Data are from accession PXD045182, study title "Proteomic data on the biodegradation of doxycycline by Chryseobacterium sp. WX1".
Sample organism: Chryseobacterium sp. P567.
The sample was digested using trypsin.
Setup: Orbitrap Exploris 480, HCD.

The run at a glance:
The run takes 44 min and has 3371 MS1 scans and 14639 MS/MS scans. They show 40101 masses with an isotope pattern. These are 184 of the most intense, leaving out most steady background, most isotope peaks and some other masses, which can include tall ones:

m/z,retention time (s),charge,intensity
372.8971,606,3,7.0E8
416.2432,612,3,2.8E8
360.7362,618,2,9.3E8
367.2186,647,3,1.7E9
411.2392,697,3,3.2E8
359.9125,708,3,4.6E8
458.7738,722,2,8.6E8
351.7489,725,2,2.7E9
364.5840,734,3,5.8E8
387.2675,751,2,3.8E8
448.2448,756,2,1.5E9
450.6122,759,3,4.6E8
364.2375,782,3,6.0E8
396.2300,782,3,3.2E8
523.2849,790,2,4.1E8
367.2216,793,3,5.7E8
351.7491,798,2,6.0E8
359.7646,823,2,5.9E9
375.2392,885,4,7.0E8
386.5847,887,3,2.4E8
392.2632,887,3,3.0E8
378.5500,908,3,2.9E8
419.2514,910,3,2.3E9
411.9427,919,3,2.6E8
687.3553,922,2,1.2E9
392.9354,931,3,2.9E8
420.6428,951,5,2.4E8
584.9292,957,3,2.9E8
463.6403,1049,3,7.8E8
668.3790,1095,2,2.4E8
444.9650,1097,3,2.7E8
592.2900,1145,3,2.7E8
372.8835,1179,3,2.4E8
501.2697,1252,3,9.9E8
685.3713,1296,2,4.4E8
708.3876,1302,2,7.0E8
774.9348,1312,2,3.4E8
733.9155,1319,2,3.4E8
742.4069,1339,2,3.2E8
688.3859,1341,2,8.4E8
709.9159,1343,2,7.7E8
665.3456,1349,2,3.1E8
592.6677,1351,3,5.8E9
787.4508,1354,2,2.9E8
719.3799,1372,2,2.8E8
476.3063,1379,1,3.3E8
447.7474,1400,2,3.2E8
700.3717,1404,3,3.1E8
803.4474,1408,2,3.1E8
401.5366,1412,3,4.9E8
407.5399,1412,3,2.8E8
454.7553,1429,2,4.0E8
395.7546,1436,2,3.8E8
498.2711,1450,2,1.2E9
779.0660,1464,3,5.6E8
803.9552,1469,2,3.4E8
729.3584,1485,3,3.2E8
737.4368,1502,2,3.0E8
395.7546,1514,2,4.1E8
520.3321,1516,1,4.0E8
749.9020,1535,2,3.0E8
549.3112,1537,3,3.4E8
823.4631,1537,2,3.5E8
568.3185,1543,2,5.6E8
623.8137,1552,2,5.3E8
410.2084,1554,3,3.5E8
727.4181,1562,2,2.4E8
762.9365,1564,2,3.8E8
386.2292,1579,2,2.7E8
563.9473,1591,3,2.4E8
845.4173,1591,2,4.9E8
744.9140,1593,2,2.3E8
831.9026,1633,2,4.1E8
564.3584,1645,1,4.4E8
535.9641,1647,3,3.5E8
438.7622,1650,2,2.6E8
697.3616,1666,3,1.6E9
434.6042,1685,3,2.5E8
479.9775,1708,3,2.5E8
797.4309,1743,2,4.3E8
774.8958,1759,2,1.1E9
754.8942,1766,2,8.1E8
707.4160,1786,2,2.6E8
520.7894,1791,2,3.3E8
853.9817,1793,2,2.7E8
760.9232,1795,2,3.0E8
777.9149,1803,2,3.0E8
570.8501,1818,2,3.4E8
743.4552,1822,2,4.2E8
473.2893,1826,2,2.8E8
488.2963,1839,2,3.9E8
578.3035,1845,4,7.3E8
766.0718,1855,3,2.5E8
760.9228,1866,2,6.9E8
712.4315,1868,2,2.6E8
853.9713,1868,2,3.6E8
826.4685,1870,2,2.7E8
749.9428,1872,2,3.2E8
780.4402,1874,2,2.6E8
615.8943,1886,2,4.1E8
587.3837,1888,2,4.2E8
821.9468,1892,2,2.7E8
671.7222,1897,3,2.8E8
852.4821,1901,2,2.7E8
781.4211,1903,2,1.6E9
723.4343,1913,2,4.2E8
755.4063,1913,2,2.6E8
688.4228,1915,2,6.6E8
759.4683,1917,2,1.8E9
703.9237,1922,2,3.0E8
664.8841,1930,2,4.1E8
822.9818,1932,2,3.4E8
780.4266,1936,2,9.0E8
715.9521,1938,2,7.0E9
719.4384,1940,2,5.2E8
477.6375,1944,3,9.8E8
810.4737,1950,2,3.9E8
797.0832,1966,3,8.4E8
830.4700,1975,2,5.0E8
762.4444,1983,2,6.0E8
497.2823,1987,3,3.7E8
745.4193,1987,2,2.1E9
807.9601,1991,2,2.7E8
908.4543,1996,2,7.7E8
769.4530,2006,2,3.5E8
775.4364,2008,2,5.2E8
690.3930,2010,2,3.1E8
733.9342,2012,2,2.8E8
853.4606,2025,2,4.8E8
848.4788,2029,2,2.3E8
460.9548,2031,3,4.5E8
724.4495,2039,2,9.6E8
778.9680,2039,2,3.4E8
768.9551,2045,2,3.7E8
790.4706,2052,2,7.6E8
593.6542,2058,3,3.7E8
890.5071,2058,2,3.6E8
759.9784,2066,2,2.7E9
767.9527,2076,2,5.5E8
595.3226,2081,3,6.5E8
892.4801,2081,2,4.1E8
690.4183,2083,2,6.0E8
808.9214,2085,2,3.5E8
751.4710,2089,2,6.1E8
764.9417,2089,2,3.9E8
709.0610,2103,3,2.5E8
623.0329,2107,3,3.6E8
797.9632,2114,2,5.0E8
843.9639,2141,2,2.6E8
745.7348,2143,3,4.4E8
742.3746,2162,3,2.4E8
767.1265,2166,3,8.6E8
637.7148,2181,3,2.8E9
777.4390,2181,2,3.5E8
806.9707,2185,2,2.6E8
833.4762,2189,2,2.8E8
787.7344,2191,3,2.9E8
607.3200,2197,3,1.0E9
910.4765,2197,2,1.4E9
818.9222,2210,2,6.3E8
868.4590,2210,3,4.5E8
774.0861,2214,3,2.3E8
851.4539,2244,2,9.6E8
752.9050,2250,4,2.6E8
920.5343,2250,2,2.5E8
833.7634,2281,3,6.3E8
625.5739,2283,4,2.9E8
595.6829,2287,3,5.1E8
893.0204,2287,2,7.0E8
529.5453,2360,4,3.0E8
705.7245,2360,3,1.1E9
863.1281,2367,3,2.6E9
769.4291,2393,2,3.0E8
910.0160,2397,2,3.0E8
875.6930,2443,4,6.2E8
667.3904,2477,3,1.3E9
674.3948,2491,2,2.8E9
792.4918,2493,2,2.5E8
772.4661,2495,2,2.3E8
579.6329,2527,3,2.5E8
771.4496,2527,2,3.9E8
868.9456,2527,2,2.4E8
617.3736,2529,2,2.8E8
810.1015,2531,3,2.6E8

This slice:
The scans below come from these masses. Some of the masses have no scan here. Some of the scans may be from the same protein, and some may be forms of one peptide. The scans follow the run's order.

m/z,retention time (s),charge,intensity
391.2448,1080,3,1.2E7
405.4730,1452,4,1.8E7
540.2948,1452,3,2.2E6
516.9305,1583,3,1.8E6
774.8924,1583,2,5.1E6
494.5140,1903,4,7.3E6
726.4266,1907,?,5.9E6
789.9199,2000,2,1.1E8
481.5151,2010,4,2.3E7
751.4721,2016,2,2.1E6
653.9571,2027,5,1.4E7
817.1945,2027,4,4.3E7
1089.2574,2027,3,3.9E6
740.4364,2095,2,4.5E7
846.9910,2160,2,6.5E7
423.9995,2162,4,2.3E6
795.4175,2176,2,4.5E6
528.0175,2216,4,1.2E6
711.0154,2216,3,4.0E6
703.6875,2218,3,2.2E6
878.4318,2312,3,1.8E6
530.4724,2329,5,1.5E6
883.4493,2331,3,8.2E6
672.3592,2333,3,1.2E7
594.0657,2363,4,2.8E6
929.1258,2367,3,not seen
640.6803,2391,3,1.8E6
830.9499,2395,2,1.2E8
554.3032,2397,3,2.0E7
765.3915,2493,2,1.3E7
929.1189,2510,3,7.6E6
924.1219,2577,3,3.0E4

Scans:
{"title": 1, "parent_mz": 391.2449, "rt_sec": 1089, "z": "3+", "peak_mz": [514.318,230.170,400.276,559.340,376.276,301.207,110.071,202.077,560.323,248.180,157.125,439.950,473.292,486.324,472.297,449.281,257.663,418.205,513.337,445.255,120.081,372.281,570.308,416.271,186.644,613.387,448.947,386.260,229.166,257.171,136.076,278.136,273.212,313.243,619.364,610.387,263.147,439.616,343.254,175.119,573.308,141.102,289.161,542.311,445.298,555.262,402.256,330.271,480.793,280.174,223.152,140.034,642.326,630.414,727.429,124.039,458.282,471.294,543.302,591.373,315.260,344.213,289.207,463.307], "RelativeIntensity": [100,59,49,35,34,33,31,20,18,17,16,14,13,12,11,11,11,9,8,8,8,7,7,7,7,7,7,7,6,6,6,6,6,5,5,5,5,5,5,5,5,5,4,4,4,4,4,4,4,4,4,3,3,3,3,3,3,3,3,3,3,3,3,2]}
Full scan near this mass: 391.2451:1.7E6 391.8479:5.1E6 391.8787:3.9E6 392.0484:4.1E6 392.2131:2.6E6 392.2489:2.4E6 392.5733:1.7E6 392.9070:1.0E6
Peak identities: 223.152 (y2^2+); 230.170 (whole tag); 273.212 (a1); 280.174 (y3^2+); 301.207 (b1); 372.281 (a2); 376.276 (y1); 400.276 (b2); 445.298 (y2); 486.324 (a3); 514.318 (b3); 542.311 (y3-17); 559.340 (y3); 613.387 (b4); 727.429 (b5)
Sequences that fit:
1. (tmt)-AVNVNS(-h2o)K(tmt) [fairly high]

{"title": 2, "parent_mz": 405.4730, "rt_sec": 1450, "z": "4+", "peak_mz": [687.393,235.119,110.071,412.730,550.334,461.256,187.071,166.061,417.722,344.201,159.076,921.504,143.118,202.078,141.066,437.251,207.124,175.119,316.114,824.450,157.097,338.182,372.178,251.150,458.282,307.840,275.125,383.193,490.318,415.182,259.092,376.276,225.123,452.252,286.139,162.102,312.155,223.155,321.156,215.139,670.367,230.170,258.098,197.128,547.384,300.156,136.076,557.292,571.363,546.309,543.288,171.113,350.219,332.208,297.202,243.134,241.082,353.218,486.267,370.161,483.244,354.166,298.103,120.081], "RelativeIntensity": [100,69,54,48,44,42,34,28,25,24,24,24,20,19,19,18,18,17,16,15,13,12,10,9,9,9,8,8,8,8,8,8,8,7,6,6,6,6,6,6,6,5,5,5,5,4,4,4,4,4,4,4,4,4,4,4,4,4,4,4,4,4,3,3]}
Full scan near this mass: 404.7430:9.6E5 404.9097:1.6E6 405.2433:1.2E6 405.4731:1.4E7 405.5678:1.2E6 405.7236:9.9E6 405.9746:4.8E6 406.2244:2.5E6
Peak identities: 110.071 (imm H); 136.076 (imm Y); 143.118 (int LG-28); 157.097 (b2); 159.076 (int GE-28); 171.113 (int LG); 175.119 (y1); 187.071 (int GE); 207.124 (int PH-28); 215.139 (int EL-28); 223.155 (int HL-28); 225.123 (int EL-18); 235.119 (int PH); 241.082 (int EE-18); 243.134 (int EL); 251.150 (int HL); 259.092 (int EE); 275.125 (int HH); 286.139 (b3); 298.103 (int GEE-18); 300.156 (int ELG); 307.840 (y7^3+); 316.114 (int GEE); 321.156 (y2-17); 338.182 (y2); 344.201 (y5^2+); 350.219 (int HLV); 354.166 (int EEL-18); 372.178 (int EEL); 412.730 (y6^2+); 415.182 (b4); 437.251 (y3); 461.256 (y7^2+); 546.309 (y9^2+); 550.334 (y4); 670.367 (y5-17); 687.393 (y5); 824.450 (y6); 921.504 (y7)
Sequences that fit:
1. VGEELGIPHHLVYR [high]

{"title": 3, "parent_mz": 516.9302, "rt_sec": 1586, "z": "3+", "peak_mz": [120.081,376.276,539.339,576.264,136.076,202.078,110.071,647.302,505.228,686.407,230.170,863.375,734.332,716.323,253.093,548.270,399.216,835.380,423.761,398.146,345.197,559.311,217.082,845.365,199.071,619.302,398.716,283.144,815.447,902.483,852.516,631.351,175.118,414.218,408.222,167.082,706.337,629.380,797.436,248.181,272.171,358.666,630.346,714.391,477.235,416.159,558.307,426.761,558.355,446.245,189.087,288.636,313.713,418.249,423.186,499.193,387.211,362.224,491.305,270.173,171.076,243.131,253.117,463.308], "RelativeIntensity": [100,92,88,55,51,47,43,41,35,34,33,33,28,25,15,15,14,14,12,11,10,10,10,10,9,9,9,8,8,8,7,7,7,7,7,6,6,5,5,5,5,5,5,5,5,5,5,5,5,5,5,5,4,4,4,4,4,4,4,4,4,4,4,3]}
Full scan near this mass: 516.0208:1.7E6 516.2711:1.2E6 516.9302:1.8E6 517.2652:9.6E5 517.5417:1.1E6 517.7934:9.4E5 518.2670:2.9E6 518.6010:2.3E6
Peak identities: 120.081 (imm F); 136.076 (imm Y); 189.087 (int SE-28); 199.071 (int SE-18); 217.082 (int SE); 230.170 (whole tag); 270.173 (y2^2+); 345.197 (b1); 376.276 (y1); 477.235 (a2); 505.228 (b2); 539.339 (y2); 548.270 (a3); 576.264 (b3); 647.302 (b4); 686.407 (y3); 706.337 (a5); 716.323 (b5-18); 734.332 (b5); 797.436 (y4-18); 815.447 (y4); 835.380 (a6); 845.365 (b6-18); 863.375 (b6); 902.483 (y5)
Sequences that fit:
1. (tmt)-DC(cam)AASEFYK(tmt) [high]

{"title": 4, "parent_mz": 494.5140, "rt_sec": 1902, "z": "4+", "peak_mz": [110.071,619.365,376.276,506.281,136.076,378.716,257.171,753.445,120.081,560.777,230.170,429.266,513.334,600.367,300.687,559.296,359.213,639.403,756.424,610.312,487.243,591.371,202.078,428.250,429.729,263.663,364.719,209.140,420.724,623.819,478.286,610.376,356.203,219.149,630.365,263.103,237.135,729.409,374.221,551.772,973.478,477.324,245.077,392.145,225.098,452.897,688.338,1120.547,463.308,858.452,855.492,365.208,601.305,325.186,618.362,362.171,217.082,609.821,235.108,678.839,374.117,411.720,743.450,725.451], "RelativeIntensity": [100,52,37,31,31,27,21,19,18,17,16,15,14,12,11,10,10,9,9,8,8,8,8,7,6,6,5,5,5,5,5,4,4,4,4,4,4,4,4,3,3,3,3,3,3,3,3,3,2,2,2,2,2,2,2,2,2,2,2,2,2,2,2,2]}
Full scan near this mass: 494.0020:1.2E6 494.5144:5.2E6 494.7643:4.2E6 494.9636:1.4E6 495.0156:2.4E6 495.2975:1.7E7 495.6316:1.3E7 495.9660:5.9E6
Peak identities: 110.071 (imm H); 120.081 (imm F); 209.140 (int HV-28); 217.082 (int ES); 225.098 (int SH); 230.170 (whole tag); 235.108 (int FD-28); 237.135 (int HV); 245.077 (int DE); 257.171 (y2^2+); 263.103 (int FD); 300.687 (y3^2+); 356.203 (y4-18^2+); 359.213 (b1); 362.171 (int VFD); 365.208 (y4^2+); 374.117 (int DEE); 376.276 (y1); 378.716 (b4^2+); 392.145 (int FDE); 420.724 (y5-18^2+); 428.250 (b5^2+); 429.729 (y5^2+); 452.897 (y9^3+); 478.286 (a2); 487.243 (y6^2+); 506.281 (b2); 513.334 (y2); 551.772 (y7-18^2+); 559.296 (b7^2+); 560.777 (y7^2+); 591.371 (a3); 600.367 (y3); 601.305 (y8-18^2+); 610.312 (y8^2+); 619.365 (b3); 623.819 (b8^2+); 678.839 (y9^2+); 688.338 (b9^2+); 729.409 (y4); 756.424 (b4); 855.492 (b5); 858.452 (y5); 973.478 (y6); 1120.547 (y7)
Sequences that fit:
1. (tmt)-EFIHVFDEESHK(tmt) [high]

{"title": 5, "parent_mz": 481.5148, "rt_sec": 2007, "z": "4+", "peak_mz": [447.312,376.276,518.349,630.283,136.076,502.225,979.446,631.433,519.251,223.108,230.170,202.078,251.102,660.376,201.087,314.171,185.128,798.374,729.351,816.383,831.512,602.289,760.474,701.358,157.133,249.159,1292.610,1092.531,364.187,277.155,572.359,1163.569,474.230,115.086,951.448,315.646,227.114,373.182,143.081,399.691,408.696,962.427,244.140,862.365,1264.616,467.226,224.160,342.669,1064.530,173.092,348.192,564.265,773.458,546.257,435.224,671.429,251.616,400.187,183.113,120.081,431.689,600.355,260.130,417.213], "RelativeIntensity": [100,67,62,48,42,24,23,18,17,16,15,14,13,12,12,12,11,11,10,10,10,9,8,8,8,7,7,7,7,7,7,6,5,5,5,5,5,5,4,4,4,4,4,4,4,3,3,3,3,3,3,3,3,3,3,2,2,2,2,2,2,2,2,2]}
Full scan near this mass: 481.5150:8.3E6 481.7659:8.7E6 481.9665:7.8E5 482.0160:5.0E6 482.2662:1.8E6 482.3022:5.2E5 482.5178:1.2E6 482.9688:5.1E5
Peak identities: 115.086 (int AA-28); 136.076 (imm Y); 143.081 (int AA); 157.133 (int LA-28); 173.092 (int AE-28); 185.128 (int LA); 201.087 (int AE); 223.108 (int SY-28); 224.160 (y2^2+); 227.114 (b2-17); 230.170 (whole tag); 244.140 (b2); 249.159 (int YL-28); 251.102 (int SY); 251.616 (b4^2+); 277.155 (int YL); 314.171 (int LAE); 315.646 (b5^2+); 348.192 (int YLA); 364.187 (int SYL); 373.182 (b3); 376.276 (y1); 399.691 (b7-18^2+); 400.187 (b7-17^2+); 408.696 (b7^2+); 435.224 (int SYLA); 447.312 (y2); 474.230 (a4); 502.225 (b4); 518.349 (y3); 602.289 (a5); 630.283 (b5); 631.433 (y4); 701.358 (a6); 729.351 (b6); 760.474 (y5); 798.374 (b7-18); 816.383 (b7); 831.512 (y6); 951.448 (a8); 962.427 (b8-17); 979.446 (b8); 1064.530 (a9); 1092.531 (b9); 1163.569 (b10); 1264.616 (a11); 1292.610 (b11)
Sequences that fit:
1. SREEQVSYLAELAAK(tmt) [high]

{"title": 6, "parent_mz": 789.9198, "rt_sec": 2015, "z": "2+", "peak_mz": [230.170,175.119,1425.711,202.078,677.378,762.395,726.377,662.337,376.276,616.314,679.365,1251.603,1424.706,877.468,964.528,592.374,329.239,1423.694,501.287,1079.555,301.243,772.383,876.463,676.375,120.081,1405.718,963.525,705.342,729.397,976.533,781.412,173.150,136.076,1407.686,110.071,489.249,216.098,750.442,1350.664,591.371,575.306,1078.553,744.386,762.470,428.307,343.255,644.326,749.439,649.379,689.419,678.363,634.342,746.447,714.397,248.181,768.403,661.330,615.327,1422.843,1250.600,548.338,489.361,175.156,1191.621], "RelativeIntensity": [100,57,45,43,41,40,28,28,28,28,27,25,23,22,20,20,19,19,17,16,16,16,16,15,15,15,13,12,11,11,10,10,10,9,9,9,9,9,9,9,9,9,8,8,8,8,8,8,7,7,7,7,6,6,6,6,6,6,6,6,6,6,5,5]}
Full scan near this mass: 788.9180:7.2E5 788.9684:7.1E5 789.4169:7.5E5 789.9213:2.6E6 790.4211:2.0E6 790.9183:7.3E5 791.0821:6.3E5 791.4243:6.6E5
Peak identities: 120.081 (imm F); 175.119 (y1); 230.170 (whole tag); 301.243 (a1); 329.239 (b1); 501.287 (b3); 616.314 (b4); 729.397 (b5); 781.412 (prec-17^2+); 876.463 (b6); 963.525 (y8); 1078.553 (y9); 1250.600 (y11)
Sequences that fit:
1. (tmt)-VGDDLFVTNVDR [high]

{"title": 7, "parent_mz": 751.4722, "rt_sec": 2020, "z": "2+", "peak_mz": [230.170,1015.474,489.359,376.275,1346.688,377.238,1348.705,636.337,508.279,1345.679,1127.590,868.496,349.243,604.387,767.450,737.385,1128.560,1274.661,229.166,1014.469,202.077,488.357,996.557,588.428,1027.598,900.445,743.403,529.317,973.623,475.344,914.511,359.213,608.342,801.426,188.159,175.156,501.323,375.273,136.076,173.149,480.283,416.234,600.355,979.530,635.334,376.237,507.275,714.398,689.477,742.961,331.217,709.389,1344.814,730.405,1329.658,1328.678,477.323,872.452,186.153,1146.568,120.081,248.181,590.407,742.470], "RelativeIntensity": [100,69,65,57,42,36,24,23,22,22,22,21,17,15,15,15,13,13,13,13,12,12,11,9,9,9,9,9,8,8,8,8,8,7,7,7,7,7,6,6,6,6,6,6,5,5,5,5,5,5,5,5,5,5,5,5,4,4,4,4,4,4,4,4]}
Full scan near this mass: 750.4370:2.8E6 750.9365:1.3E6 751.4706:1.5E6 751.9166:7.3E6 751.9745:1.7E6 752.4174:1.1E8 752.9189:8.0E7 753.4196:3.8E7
Peak identities: 230.170 (whole tag); 331.217 (a1); 359.213 (b1); 376.275 (y1); 416.234 (b2); 475.344 (y2); 501.323 (a3); 529.317 (b3); 588.428 (y3); 600.355 (b4); 714.398 (b5); 742.470 (prec-18^2+); 742.961 (prec-17^2+); 801.426 (b6); 914.511 (b7); 973.623 (y7); 1027.598 (b8)
Sequences that fit:
1. (tmt)-EGIANSILVK(tmt) [high]
Likely co-fragmented peptide: (tmt)-FMQTYDIK(tmt) (2+), giving 489.359 (y2); 508.279 (b2); 604.387 (y3); 636.337 (b3); 737.385 (b4); 767.450 (y4); 868.496 (y5); 900.445 (b5); 996.557 (y6); 1015.474 (b6); 1127.590 (y7); 1128.560 (b7)

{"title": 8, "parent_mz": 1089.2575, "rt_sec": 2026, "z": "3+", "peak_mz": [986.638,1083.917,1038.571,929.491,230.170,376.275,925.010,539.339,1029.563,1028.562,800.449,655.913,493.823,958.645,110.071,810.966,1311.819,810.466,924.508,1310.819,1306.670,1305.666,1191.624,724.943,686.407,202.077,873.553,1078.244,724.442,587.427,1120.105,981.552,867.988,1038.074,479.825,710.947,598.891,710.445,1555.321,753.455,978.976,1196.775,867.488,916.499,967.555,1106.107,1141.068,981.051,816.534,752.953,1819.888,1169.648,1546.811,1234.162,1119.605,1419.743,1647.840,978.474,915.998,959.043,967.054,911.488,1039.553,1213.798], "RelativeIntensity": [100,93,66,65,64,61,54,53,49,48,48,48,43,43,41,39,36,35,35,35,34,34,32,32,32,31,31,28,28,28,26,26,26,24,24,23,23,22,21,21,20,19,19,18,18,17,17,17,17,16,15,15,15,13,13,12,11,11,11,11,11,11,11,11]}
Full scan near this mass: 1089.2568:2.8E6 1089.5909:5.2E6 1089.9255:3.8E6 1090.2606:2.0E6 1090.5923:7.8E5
Peak identities: 110.071 (imm H); 230.170 (whole tag); 376.275 (y1); 493.823 (b5^2+); 539.339 (y2); 587.427 (b1); 598.891 (b7^2+); 655.913 (b8^2+); 686.407 (y3); 724.442 (b9^2+); 724.943 (b9^2+ isotope); 752.953 (b10^2+); 753.455 (b10^2+ isotope); 800.449 (y4); 810.466 (b11^2+); 810.966 (b11^2+ isotope); 816.534 (b3); 867.488 (b12^2+); 867.988 (b12^2+ isotope); 873.553 (b4); 911.488 (y5-18); 915.998 (b13-17^2+); 916.499 (b13-17^2+ isotope); 924.508 (b13^2+); 925.010 (b13^2+ isotope); 929.491 (y5); 958.645 (a5); 978.474 (y14^2+); 978.976 (y14^2+ isotope); 981.051 (b14^2+); 981.552 (b14^2+ isotope); 986.638 (b5); 1028.562 (y6); 1029.563 (b15-17^2+); 1038.074 (b15^2+); 1119.605 (b16^2+); 1120.105 (b16^2+ isotope); 1191.624 (y7); 1196.775 (b7); 1305.666 (y8); 1306.670 (y8 isotope); 1310.819 (b8); 1311.819 (b8 isotope)
Sequences that fit:
1. (tmt)-K(tmt)TQGLPLNHGDNNLNYVENFYK(tmt) [high]

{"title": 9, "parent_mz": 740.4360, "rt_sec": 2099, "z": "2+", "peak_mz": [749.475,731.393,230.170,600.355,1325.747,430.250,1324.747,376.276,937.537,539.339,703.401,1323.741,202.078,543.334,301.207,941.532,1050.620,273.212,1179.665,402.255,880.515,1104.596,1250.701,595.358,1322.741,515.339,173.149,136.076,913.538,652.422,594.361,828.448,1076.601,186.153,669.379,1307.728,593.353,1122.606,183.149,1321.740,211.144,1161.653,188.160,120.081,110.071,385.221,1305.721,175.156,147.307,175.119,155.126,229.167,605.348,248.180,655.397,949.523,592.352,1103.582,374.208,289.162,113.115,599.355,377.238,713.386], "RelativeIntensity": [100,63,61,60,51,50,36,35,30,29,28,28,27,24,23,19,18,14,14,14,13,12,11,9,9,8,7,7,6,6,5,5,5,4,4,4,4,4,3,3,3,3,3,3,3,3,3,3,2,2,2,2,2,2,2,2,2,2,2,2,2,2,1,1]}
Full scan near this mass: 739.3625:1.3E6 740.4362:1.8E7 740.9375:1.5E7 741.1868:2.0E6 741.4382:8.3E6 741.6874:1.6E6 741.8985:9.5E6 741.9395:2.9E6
Peak identities: 136.076 (imm Y); 183.149 (int PL-28); 211.144 (int PL); 230.170 (whole tag); 273.212 (a1); 301.207 (b1); 374.208 (int PLY); 376.276 (y1); 402.255 (a2); 430.250 (b2); 515.339 (a3); 539.339 (y2); 543.334 (b3); 600.355 (b4); 652.422 (y3); 703.401 (a5); 713.386 (b5-18); 731.393 (b5); 749.475 (y4); 828.448 (b6); 880.515 (y5); 913.538 (a7); 937.537 (y6); 941.532 (b7); 1050.620 (y7); 1076.601 (a8); 1104.596 (b8); 1161.653 (y8-18); 1179.665 (y8)
Sequences that fit:
1. (tmt)-AELGMPLYK(tmt) [high]

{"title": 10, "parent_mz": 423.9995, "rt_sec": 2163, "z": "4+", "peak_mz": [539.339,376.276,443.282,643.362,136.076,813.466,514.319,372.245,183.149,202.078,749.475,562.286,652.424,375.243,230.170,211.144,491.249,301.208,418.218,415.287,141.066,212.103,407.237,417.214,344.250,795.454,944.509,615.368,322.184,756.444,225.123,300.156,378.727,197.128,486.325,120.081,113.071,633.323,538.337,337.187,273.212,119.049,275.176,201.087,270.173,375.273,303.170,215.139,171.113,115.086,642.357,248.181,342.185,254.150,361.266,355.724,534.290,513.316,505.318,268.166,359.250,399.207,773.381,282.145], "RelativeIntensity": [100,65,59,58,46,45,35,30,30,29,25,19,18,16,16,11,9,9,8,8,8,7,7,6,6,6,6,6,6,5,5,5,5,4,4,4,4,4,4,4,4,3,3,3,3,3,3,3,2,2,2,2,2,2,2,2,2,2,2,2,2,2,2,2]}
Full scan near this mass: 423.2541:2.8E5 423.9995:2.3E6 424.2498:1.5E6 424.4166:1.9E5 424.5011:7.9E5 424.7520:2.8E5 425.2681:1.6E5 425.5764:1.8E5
Against scan 9, the neutral mass is about 213.11 Da heavier. Shared peaks include scan 9's b1, y1, y2, y3 and y4. Moved by the same mass: scan 9's b2 to 643.362 (b5 here), b3 to 756.444 (b6 here), b4 to 813.466 (b7 here), b5 to 944.509 (b8 here).
Peak identities: 136.076 (imm Y); 171.113 (int LG); 183.149 (int PL-28); 201.087 (int AE); 211.144 (int PL); 230.170 (whole tag); 270.173 (y2^2+); 273.212 (a1); 282.145 (int ELG-18); 300.156 (int ELG); 301.208 (b1); 342.185 (int MPL); 344.250 (a2); 359.250 (y1-17); 372.245 (b2); 375.243 (y4^2+); 376.276 (y1); 399.207 (int LGMP); 415.287 (a3); 443.282 (b3); 486.325 (a4); 514.319 (b4); 539.339 (y2); 615.368 (a5); 643.362 (b5); 652.424 (y3); 749.475 (y4); 756.444 (b6); 795.454 (b7-18); 813.466 (b7); 944.509 (b8)
Sequences that fit:
1. (tmt)-AAAAELGMPLYK(tmt) [high]

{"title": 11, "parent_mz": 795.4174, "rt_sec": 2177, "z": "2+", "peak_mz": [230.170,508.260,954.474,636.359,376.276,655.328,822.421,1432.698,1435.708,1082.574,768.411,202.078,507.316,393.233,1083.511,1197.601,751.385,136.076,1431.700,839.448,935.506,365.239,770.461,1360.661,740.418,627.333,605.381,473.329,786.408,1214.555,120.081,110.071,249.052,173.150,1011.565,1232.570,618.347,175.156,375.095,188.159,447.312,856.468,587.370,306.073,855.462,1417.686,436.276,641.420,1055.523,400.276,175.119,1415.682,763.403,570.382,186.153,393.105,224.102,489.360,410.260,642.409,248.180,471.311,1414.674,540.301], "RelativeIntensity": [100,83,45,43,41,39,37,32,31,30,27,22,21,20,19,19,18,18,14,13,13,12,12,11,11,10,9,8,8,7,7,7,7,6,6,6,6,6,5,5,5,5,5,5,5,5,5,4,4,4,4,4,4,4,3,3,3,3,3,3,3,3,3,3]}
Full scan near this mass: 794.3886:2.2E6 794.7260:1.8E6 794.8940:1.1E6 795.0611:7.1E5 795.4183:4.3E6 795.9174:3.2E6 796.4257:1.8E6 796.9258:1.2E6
Peak identities: 120.081 (imm F); 136.076 (imm Y); 230.170 (whole tag); 365.239 (a1); 376.276 (y1); 393.233 (b1); 507.316 (y2); 508.260 (b2); 618.347 (y3-18); 627.333 (a3); 636.359 (y3); 655.328 (b3); 740.418 (a4); 751.385 (y4); 768.411 (b4); 786.408 (prec-18^2+); 822.421 (y5); 839.448 (b5); 935.506 (y6); 954.474 (b6); 1055.523 (a7); 1082.574 (y7); 1083.511 (b7); 1197.601 (y8); 1214.555 (b8)
Sequences that fit:
1. (tmt)-YN(deam)FIADEMK(tmt) [high]

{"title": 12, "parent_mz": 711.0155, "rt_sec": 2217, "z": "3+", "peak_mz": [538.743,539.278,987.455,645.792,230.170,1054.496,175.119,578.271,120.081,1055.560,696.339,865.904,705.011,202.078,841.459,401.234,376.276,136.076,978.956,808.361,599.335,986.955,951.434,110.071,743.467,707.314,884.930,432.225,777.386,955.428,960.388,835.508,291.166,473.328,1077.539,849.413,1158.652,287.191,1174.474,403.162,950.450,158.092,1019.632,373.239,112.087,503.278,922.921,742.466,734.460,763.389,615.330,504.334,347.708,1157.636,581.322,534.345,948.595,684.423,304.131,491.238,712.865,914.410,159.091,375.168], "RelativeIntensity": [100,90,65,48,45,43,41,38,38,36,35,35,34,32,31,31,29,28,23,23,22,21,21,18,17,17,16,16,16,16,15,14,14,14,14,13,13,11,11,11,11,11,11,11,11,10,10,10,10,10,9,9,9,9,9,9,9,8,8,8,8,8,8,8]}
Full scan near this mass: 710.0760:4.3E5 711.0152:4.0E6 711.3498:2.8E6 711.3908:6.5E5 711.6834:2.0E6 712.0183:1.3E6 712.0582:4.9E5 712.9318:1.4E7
Peak identities: 112.087 (imm R-17); 120.081 (imm F); 158.092 (y1-17); 175.119 (y1); 230.170 (whole tag); 287.191 (b1); 373.239 (a2); 401.234 (b2); 491.238 (y5); 578.271 (y6); 581.322 (b4-18); 599.335 (b4); 645.792 (y12^2+); 705.011 (prec-18^3+); 707.314 (y7); 808.361 (y8); 841.459 (b6); 865.904 (y16^2+); 914.410 (y17-17^2+); 922.921 (y17^2+); 955.428 (y9); 1054.496 (y10); 1077.539 (b8); 1174.474 (y11-17)
Sequences that fit:
1. (tmt)-GNPTIEVDVFTESGAMGR, carrying a sodium ion in place of a proton (+21.982 Da) at an undetermined site [fairly high]

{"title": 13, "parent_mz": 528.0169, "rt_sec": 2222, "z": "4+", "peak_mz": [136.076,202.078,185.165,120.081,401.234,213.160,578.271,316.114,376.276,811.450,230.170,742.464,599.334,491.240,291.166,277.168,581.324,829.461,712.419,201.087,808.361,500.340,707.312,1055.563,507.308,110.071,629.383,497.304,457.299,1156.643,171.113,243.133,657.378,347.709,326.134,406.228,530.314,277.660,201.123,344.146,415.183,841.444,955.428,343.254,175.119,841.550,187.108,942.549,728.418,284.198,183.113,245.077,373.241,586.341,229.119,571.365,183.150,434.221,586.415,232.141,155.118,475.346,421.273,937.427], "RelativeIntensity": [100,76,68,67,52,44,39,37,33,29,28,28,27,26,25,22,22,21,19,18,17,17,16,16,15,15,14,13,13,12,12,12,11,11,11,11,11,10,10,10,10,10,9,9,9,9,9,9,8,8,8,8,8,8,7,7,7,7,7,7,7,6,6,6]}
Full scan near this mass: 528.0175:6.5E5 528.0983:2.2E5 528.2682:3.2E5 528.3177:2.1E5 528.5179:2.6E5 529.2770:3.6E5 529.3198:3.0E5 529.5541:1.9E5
Relative to scan 12, the neutral mass is about 21.99 Da lighter. Recurring here: scan 12's b2, b4, y1, y5, y6, y7, y8 and y9. Shifted by that mass: that scan's b8 to 1055.563.
Peak identities: 120.081 (imm F); 175.119 (y1); 230.170 (whole tag); 232.141 (y2); 326.134 (int EVD-18); 344.146 (int EVD); 373.241 (a2); 401.234 (b2); 434.221 (y4); 491.240 (y5); 578.271 (y6); 581.324 (b4-18); 599.334 (b4); 707.312 (y7); 712.419 (b5); 808.361 (y8); 937.427 (y9-18); 955.428 (y9); 1055.563 (b8)
Sequences that fit:
1. (tmt)-GNPTIEVDVFTESGAMGR [high]

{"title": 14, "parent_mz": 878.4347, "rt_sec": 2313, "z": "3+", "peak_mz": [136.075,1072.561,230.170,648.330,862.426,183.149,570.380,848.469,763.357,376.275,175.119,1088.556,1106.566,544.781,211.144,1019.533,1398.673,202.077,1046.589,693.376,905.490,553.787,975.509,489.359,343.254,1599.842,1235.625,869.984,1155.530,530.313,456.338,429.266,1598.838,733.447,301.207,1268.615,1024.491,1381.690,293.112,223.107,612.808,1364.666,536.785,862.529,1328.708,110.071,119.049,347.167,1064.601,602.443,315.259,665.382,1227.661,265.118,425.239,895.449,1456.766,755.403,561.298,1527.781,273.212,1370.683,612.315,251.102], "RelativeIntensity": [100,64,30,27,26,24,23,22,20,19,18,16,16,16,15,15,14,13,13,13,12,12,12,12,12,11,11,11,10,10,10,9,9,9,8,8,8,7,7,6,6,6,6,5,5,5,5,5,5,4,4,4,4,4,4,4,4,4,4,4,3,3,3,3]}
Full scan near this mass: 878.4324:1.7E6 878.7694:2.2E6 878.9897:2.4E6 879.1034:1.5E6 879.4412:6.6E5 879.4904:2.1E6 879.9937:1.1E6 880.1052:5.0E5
Peak identities: 136.075 (imm Y); 175.119 (y1); 183.149 (int PI-28); 211.144 (int PI); 223.107 (int SY-28); 230.170 (whole tag); 251.102 (int SY); 265.118 (int YE-28); 293.112 (int YE); 315.259 (a1); 343.254 (b1); 347.167 (y3); 425.239 (int PIVD); 456.338 (b2); 536.785 (y10^2+); 561.298 (y5); 570.380 (b3); 648.330 (y6); 733.447 (b4); 763.357 (y7); 848.469 (b5); 862.426 (y8); 905.490 (b6); 975.509 (y9); 1019.533 (b7); 1072.561 (y10); 1088.556 (b8-18); 1106.566 (b8); 1235.625 (y11); 1364.666 (y12); 1370.683 (a10); 1398.673 (b10)
Sequences that fit:
1. (tmt)-ILNYDGNSYEYPIVDSTIGDR [high]

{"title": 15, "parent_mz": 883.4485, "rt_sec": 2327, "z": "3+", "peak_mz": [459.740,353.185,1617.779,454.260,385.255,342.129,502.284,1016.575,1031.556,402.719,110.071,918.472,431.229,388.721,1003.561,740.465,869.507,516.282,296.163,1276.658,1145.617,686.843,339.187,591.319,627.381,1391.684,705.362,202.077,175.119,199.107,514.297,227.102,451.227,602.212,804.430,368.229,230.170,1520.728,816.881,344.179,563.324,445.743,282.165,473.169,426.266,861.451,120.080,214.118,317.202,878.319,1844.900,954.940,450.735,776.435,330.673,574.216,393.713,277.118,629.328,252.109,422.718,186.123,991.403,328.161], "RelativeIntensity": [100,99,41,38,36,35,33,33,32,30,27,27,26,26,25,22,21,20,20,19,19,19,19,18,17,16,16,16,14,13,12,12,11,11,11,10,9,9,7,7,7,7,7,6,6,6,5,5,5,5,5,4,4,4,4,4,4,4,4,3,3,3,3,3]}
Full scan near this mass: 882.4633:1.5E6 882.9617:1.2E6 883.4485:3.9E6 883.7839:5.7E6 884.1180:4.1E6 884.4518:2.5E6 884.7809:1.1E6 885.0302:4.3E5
Peak identities: 110.071 (imm H); 120.080 (imm F); 175.119 (y1); 186.123 (int NV-28); 199.107 (int PE-28); 214.118 (int NV); 227.102 (int PE); 230.170 (whole tag); 252.109 (int HN); 277.118 (int EF); 296.163 (b3^2+); 317.202 (b1); 328.161 (int NVGG); 342.129 (int PED); 344.179 (b4-18^2+); 353.185 (b4^2+); 368.229 (y3-17); 385.255 (y3); 393.713 (b5-18^2+); 402.719 (b5^2+); 422.718 (b6-17^2+); 426.266 (a2); 431.229 (b6^2+); 450.735 (b7-18^2+); 451.227 (b7-17^2+); 454.260 (b2); 459.740 (b7^2+); 473.169 (int PEDM); 514.297 (y4); 516.282 (b8^2+); 563.324 (a3); 591.319 (b3); 602.212 (int PEDME); 627.381 (y5); 629.328 (b10^2+); 686.843 (b11^2+); 705.362 (b4); 740.465 (y6); 776.435 (a5); 804.430 (b5); 816.881 (b13^2+); 861.451 (b6); 869.507 (y7); 918.472 (b7); 954.940 (b15^2+); 1003.561 (a8); 1016.575 (y8); 1031.556 (b8); 1145.617 (y9); 1276.658 (y10); 1391.684 (y11); 1520.728 (y12); 1617.779 (y13); 1844.900 (y16)
Sequences that fit:
1. (tmt)-SHHNVGGLPEDMEFELLEPLR [high]

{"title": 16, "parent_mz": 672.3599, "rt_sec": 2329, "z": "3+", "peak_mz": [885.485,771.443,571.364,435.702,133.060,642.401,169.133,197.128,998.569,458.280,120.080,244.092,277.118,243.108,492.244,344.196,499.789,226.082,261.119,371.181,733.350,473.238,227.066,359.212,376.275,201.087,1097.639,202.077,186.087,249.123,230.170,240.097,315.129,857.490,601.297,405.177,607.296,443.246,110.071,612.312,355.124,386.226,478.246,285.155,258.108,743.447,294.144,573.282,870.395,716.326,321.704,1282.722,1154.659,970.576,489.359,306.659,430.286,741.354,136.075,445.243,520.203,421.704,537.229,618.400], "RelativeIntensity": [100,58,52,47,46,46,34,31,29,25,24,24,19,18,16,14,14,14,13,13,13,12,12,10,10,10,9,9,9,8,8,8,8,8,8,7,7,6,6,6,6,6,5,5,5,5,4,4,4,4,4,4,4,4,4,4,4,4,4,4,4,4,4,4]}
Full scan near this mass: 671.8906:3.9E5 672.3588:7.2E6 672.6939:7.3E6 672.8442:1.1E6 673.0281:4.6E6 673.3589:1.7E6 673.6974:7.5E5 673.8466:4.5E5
Peak identities: 120.080 (imm F); 133.060 (y1); 169.133 (int PV-28); 186.087 (int GQ); 197.128 (int PV); 201.087 (int AE); 230.170 (whole tag); 240.097 (int EQ-18); 243.108 (y2-18); 244.092 (y2-17); 249.123 (int FE-28); 258.108 (int EQ); 261.119 (y2); 277.118 (int FE); 285.155 (int VGQ); 315.129 (int AEN); 344.196 (int PVF); 359.212 (b1); 405.177 (int FEQ); 430.286 (a2); 458.280 (b2); 473.238 (int PVFE); 520.203 (y4-17); 537.229 (y4); 571.364 (b3); 601.297 (int PVFEQ); 642.401 (b4); 716.326 (y6-17); 733.350 (y6); 743.447 (a5); 771.443 (b5); 857.490 (a6); 885.485 (b6); 970.576 (a7); 998.569 (b7); 1097.639 (b8); 1154.659 (b9); 1282.722 (b10)
Sequences that fit:
1. (tmt)-EVIAENLVGQPVFEQN [high]

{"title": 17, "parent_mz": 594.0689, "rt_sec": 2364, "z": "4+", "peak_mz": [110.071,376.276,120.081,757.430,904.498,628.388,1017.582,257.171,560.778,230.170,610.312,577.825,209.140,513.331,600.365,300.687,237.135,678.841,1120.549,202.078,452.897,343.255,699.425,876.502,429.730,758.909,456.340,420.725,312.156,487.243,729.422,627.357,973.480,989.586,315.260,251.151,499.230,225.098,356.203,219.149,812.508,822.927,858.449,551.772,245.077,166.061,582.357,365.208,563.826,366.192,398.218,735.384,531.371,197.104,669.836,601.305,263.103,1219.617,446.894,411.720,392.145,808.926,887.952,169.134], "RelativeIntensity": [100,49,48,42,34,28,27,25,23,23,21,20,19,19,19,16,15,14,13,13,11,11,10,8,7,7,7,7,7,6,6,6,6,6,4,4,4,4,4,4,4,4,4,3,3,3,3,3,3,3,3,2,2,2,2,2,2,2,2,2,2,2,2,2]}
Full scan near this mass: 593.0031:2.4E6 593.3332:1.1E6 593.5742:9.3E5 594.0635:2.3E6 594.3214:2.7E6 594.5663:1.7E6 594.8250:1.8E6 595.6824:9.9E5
Relative to scan 4, this peptide measures about 398.22 Da heavier. Shared peaks include that scan's y5^2+, y6, y6^2+, y7, y7^2+, y8^2+, y9^2+ and y9^3+. Shifted by that mass, divided by the ion's charge: scan 4's b1 to 757.430 (b5 here), b2 to 904.498 (b6 here), b3 to 1017.582 (b7 here), b4^2+ to 577.825 (b8^2+ here), b5^2+ to 627.357 (b9^2+ here).
Peak identities: 110.071 (imm H); 120.081 (imm F); 197.104 (int SH-28); 209.140 (int HV-28); 225.098 (int SH); 230.170 (whole tag); 237.135 (int HV); 245.077 (int N(deam)E); 251.151 (int IH); 257.171 (y2^2+); 263.103 (int FD); 300.687 (y3^2+); 315.260 (a1); 343.255 (b1); 356.203 (y4-18^2+); 365.208 (y4^2+); 376.276 (y1); 392.145 (int N(deam)EF); 398.218 (int FIH); 420.725 (y5-18^2+); 429.730 (y5^2+); 452.897 (y9^3+); 456.340 (b2); 487.243 (y6^2+); 499.230 (int HVFD); 513.331 (y2); 551.772 (y7-18^2+); 560.778 (y7^2+); 577.825 (b8^2+); 582.357 (y3-18); 600.365 (y3); 601.305 (y8-18^2+); 610.312 (y8^2+); 627.357 (b9^2+); 628.388 (b4); 669.836 (y9-18^2+); 678.841 (y9^2+); 735.384 (y10^2+); 757.430 (b5); 822.927 (b12^2+); 858.449 (y5); 876.502 (a6); 904.498 (b6); 973.480 (y6); 989.586 (a7); 1017.582 (b7); 1120.549 (y7); 1219.617 (y8)
Sequences that fit:
1. (tmt)-IIGN(deam)EFIHVFDEESHK(tmt) [high]

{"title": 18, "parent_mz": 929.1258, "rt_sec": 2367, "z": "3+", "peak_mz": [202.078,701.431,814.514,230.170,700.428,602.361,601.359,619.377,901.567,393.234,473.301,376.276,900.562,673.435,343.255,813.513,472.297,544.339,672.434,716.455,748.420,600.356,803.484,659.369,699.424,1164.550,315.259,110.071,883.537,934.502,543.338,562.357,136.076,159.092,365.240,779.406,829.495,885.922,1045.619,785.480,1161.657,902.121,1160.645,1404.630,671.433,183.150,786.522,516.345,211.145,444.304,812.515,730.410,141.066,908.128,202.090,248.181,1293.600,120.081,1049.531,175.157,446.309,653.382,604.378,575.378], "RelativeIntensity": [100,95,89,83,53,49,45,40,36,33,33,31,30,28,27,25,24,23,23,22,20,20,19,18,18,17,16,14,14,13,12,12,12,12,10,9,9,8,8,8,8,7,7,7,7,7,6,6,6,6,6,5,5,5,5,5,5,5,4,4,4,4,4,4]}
Peak identities: 136.076 (imm Y); 159.092 (imm W); 230.170 (whole tag); 365.240 (a1); 376.276 (y1); 393.234 (b1); 562.357 (y2); 575.378 (a3); 619.377 (y3); 716.455 (b4); 730.410 (y4-18); 748.420 (y4); 785.480 (b5-18); 803.484 (b5); 934.502 (y5); 1045.619 (b7); 1049.531 (y6); 1160.645 (b8); 1161.657 (b8 isotope); 1164.550 (y7); 1293.600 (y8); 1404.630 (y9-17)
Sequences that fit:
1. (tmt)-YPIISIEDGM(ox)QEDDWEGWK(tmt) [fairly high]

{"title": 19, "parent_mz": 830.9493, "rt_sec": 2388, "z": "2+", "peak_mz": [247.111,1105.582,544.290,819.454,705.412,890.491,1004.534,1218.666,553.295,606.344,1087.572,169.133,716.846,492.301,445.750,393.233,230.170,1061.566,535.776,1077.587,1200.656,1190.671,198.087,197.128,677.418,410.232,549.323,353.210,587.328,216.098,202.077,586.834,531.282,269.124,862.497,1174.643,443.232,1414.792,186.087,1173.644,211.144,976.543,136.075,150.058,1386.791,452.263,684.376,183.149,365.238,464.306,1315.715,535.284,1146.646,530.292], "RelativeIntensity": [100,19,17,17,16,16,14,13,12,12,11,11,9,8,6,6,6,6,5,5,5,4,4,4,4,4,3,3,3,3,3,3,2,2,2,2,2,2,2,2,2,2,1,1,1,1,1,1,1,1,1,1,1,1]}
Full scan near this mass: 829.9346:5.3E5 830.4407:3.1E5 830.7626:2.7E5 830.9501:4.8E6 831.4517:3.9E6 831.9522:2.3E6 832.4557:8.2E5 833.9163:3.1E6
Peak identities: 136.075 (imm Y); 150.058 (y1); 169.133 (int PV-28); 183.149 (int LP-28); 186.087 (int NA); 197.128 (int PV); 198.087 (int NT-18); 211.144 (int LP); 216.098 (int NT); 230.170 (whole tag); 247.111 (y2); 365.238 (a1); 393.233 (b1); 443.232 (y4); 464.306 (a2); 492.301 (b2); 549.323 (b3); 606.344 (b4); 677.418 (a5); 705.412 (b5); 819.454 (b6); 862.497 (a7); 890.491 (b7); 976.543 (a8); 1004.534 (b8); 1077.587 (a9); 1087.572 (b9-18); 1105.582 (b9); 1190.671 (a10); 1200.656 (b10-18); 1218.666 (b10); 1315.715 (b11); 1386.791 (a12); 1414.792 (b12)
Sequences that fit:
1. (tmt)-YVGGVNANTLPVPM [high]

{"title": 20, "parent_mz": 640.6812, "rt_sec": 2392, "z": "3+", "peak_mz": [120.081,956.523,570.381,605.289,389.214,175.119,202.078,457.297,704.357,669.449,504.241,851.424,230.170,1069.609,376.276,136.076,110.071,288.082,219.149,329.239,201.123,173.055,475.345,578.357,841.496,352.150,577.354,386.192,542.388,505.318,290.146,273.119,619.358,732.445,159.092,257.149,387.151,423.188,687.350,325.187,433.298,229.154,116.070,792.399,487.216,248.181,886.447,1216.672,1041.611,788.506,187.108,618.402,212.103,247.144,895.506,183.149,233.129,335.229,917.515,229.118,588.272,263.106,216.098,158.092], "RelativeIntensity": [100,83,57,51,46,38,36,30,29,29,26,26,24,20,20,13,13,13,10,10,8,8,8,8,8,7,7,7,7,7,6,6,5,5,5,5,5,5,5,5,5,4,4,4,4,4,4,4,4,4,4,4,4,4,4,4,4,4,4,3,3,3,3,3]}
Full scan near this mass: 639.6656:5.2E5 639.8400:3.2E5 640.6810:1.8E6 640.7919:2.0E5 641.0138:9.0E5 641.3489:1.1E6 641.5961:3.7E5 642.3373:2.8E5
Peak identities: 120.081 (imm F); 158.092 (y1-17); 173.055 (int GD); 175.119 (y1); 201.123 (int VT); 219.149 (int FV-28); 229.118 (int DL); 230.170 (whole tag); 247.144 (int FV); 273.119 (y2-17); 288.082 (int GDD); 290.146 (y2); 329.239 (b1); 387.151 (int VGDD); 389.214 (y3); 457.297 (b2); 487.216 (y4-17); 504.241 (y4); 542.388 (a3); 570.381 (b3); 605.289 (y5); 669.449 (b4); 704.357 (y6); 841.496 (b6); 851.424 (y7); 956.523 (b7); 1041.611 (a8); 1069.609 (b8); 1216.672 (b9)
Sequences that fit:
1. (tmt)-VQLVGDDLFVTN(deam)VDR [high]

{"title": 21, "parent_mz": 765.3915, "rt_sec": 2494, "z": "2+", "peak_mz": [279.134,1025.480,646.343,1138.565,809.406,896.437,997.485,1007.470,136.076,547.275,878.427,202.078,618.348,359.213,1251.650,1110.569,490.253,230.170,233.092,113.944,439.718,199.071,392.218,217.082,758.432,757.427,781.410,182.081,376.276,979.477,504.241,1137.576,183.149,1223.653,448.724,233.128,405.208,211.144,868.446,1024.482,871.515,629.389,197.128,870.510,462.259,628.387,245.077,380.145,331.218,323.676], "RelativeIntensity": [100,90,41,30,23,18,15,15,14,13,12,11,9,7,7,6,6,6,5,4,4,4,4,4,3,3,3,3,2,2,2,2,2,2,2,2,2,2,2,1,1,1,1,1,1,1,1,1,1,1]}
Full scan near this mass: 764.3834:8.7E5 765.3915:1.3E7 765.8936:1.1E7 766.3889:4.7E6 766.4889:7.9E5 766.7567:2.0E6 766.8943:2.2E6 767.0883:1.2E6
Peak identities: 136.076 (imm Y); 182.081 (y1); 183.149 (int LP-28); 199.071 (int SE-18); 211.144 (int LP); 217.082 (int SE); 230.170 (whole tag); 279.134 (y2); 331.218 (a1); 359.213 (b1); 380.145 (int YSE); 392.218 (y3); 462.259 (a2); 490.253 (b2); 547.275 (b3); 618.348 (a4); 646.343 (b4); 781.410 (a5); 809.406 (b5); 868.446 (a6); 878.427 (b6-18); 896.437 (b6); 997.485 (a7); 1007.470 (b7-18); 1025.480 (b7); 1110.569 (a8); 1138.565 (b8); 1223.653 (a9); 1251.650 (b9)
Sequences that fit:
1. (tmt)-EMGVYSEILPY [high]

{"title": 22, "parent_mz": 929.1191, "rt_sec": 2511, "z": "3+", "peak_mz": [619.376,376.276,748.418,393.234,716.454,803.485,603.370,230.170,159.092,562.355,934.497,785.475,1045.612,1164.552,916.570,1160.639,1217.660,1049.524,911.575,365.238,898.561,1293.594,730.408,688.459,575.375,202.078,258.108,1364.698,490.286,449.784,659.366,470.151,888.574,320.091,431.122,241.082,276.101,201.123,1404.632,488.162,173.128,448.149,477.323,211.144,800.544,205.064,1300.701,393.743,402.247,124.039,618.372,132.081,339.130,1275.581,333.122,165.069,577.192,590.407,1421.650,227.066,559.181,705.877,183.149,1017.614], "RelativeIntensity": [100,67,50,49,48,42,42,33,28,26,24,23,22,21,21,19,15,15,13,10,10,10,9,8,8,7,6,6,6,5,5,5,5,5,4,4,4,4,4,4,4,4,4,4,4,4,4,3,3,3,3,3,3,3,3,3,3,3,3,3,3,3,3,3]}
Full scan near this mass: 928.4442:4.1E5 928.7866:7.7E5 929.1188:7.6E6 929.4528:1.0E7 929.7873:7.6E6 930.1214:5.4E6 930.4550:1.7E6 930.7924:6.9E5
Same precursor as scan 18, but 2 min later. The peaks in common include that scan's y1, y2, y3, y4, y5, y6, y7 and y8.
Peak identities: 159.092 (imm W); 173.128 (int IS-28); 183.149 (int PI-28); 201.123 (int IS); 205.064 (int GM(ox)); 211.144 (int PI); 230.170 (whole tag); 258.108 (int QE); 276.101 (int M(ox)Q); 320.091 (int DGM(ox)); 333.122 (int GM(ox)Q); 365.238 (a1); 376.276 (y1); 393.234 (b1); 448.149 (int DGM(ox)Q); 488.162 (int QEDD); 490.286 (b2); 562.355 (y2); 575.375 (a3); 603.370 (b3); 619.376 (y3); 688.459 (a4); 716.454 (b4); 730.408 (y4-18); 748.418 (y4); 785.475 (b5-18); 803.485 (b5); 888.574 (a6); 898.561 (b6-18); 916.570 (b6); 934.497 (y5); 1017.614 (a7); 1045.612 (b7); 1049.524 (y6); 1160.639 (b8); 1164.552 (y7); 1217.660 (b9); 1275.581 (y8-18); 1293.594 (y8); 1300.701 (b10-64); 1364.698 (b10); 1404.632 (y9-17); 1421.650 (y9)
Sequences that fit:
1. (tmt)-YPIISIEDGM(ox)QEDDWEGWK(tmt) [high]

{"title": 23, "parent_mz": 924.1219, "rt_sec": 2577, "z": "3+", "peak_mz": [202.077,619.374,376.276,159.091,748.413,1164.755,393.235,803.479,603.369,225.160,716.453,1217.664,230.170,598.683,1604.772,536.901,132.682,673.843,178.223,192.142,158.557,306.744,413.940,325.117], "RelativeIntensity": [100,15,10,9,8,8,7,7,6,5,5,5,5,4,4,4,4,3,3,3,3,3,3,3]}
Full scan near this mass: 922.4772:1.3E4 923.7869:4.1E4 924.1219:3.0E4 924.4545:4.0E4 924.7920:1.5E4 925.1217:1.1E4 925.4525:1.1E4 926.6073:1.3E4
Peak identities: 159.091 (imm W); 230.170 (whole tag); 376.276 (y1); 393.235 (b1); 603.369 (b3); 619.374 (y3); 716.453 (b4); 748.413 (y4); 803.479 (b5); 1217.664 (b9)
Sequences that fit:
1. (tmt)-YPIISIEDGMQEDDWEGWK(tmt) isolated at M+1 [low]
2. (tmt)-YPIISIEDGMQEN(deam)DWEGWK(tmt) isolated at M+1 [very low]
3. (tmt)-YPIISIEDGMQ(deam)ENDWEGWK(tmt) isolated at M+1 [very low]

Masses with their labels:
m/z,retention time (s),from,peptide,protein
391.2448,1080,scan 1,(tmt)-AVNVNS(-h2o)K(tmt),Citrate synthase (A0A1Z3W7E1)
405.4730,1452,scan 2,VGEELGIPHHLVYR,guaA
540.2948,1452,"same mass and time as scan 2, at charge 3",VGEELGIPHHLVYR,guaA
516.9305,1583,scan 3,(tmt)-DC(cam)AASEFYK(tmt),eno
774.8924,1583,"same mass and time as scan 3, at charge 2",(tmt)-DC(cam)AASEFYK(tmt),eno
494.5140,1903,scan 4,(tmt)-EFIHVFDEESHK(tmt),guaA
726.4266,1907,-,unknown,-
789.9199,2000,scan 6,(tmt)-VGDDLFVTNVDR,eno
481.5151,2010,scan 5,SREEQVSYLAELAAK(tmt),eno
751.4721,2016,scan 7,(tmt)-EGIANSILVK(tmt),eno
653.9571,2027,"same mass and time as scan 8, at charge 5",(tmt)-K(tmt)TQGLPLNHGDNNLNYVENFYK(tmt),Citrate synthase (A0A1Z3W7E1)
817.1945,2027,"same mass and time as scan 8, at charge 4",(tmt)-K(tmt)TQGLPLNHGDNNLNYVENFYK(tmt),Citrate synthase (A0A1Z3W7E1)
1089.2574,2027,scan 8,(tmt)-K(tmt)TQGLPLNHGDNNLNYVENFYK(tmt),Citrate synthase (A0A1Z3W7E1)
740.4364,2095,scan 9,(tmt)-AELGMPLYK(tmt),eno
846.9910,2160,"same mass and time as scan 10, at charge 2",(tmt)-AAAAELGMPLYK(tmt),eno
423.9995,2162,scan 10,(tmt)-AAAAELGMPLYK(tmt),eno
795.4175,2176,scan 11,(tmt)-YN(deam)FIADEMK(tmt),Citrate synthase (A0A1Z3W7E1)
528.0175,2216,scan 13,(tmt)-GNPTIEVDVFTESGAMGR,a variant or close relative of eno
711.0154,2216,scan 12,"(tmt)-GNPTIEVDVFTESGAMGR, carrying a sodium ion in place of a proton (+21.982 Da) at an undetermined site",a variant or close relative of eno
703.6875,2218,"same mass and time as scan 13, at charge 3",(tmt)-GNPTIEVDVFTESGAMGR,a variant or close relative of eno
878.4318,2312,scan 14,(tmt)-ILNYDGNSYEYPIVDSTIGDR,Citrate synthase (A0A1Z3W7E1)
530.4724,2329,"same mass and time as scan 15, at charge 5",(tmt)-SHHNVGGLPEDMEFELLEPLR,guaA
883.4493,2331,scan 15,(tmt)-SHHNVGGLPEDMEFELLEPLR,guaA
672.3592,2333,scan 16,(tmt)-EVIAENLVGQPVFEQN,eno
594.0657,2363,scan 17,(tmt)-IIGN(deam)EFIHVFDEESHK(tmt),guaA
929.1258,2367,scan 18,(tmt)-YPIISIEDGM(ox)QEDDWEGWK(tmt),eno
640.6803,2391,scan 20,(tmt)-VQLVGDDLFVTN(deam)VDR,eno
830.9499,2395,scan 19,(tmt)-YVGGVNANTLPVPM,eno
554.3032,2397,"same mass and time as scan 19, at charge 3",(tmt)-YVGGVNANTLPVPM,eno
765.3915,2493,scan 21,(tmt)-EMGVYSEILPY,guaA
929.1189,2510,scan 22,(tmt)-YPIISIEDGM(ox)QEDDWEGWK(tmt),eno
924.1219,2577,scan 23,(tmt)-YPIISIEDGMQEDDWEGWK(tmt) isolated at M+1 (uncertain),"eno, if the peptide is right"

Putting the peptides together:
- Scans 1, 8, 11 and 14: 4 peptides of Citrate synthase (EG352_17360, A0A1Z3W7E1, Chryseobacterium indologenes). These scans cover residues 7-27, 111-119, 149-155 and 179-200 of its 428 residues.
- Scans 2, 4, 15, 17 and 21: 5 peptides of GMP synthase [glutamine-hydrolyzing] (guaA, A0A1Z3VYQ0, Chryseobacterium indologenes). These scans cover residues 24-34, 295-310, 341-361 and 371-384 of its 509 residues.
- Scans 3, 5, 6, 7, 9, 10, 12, 13, 16, 18, 19, 20 and 22: 11 peptides of Enolase (eno, A0AAD0YXQ1, Chryseobacterium indologenes) or of its close relatives. Scan 23 may belong here too.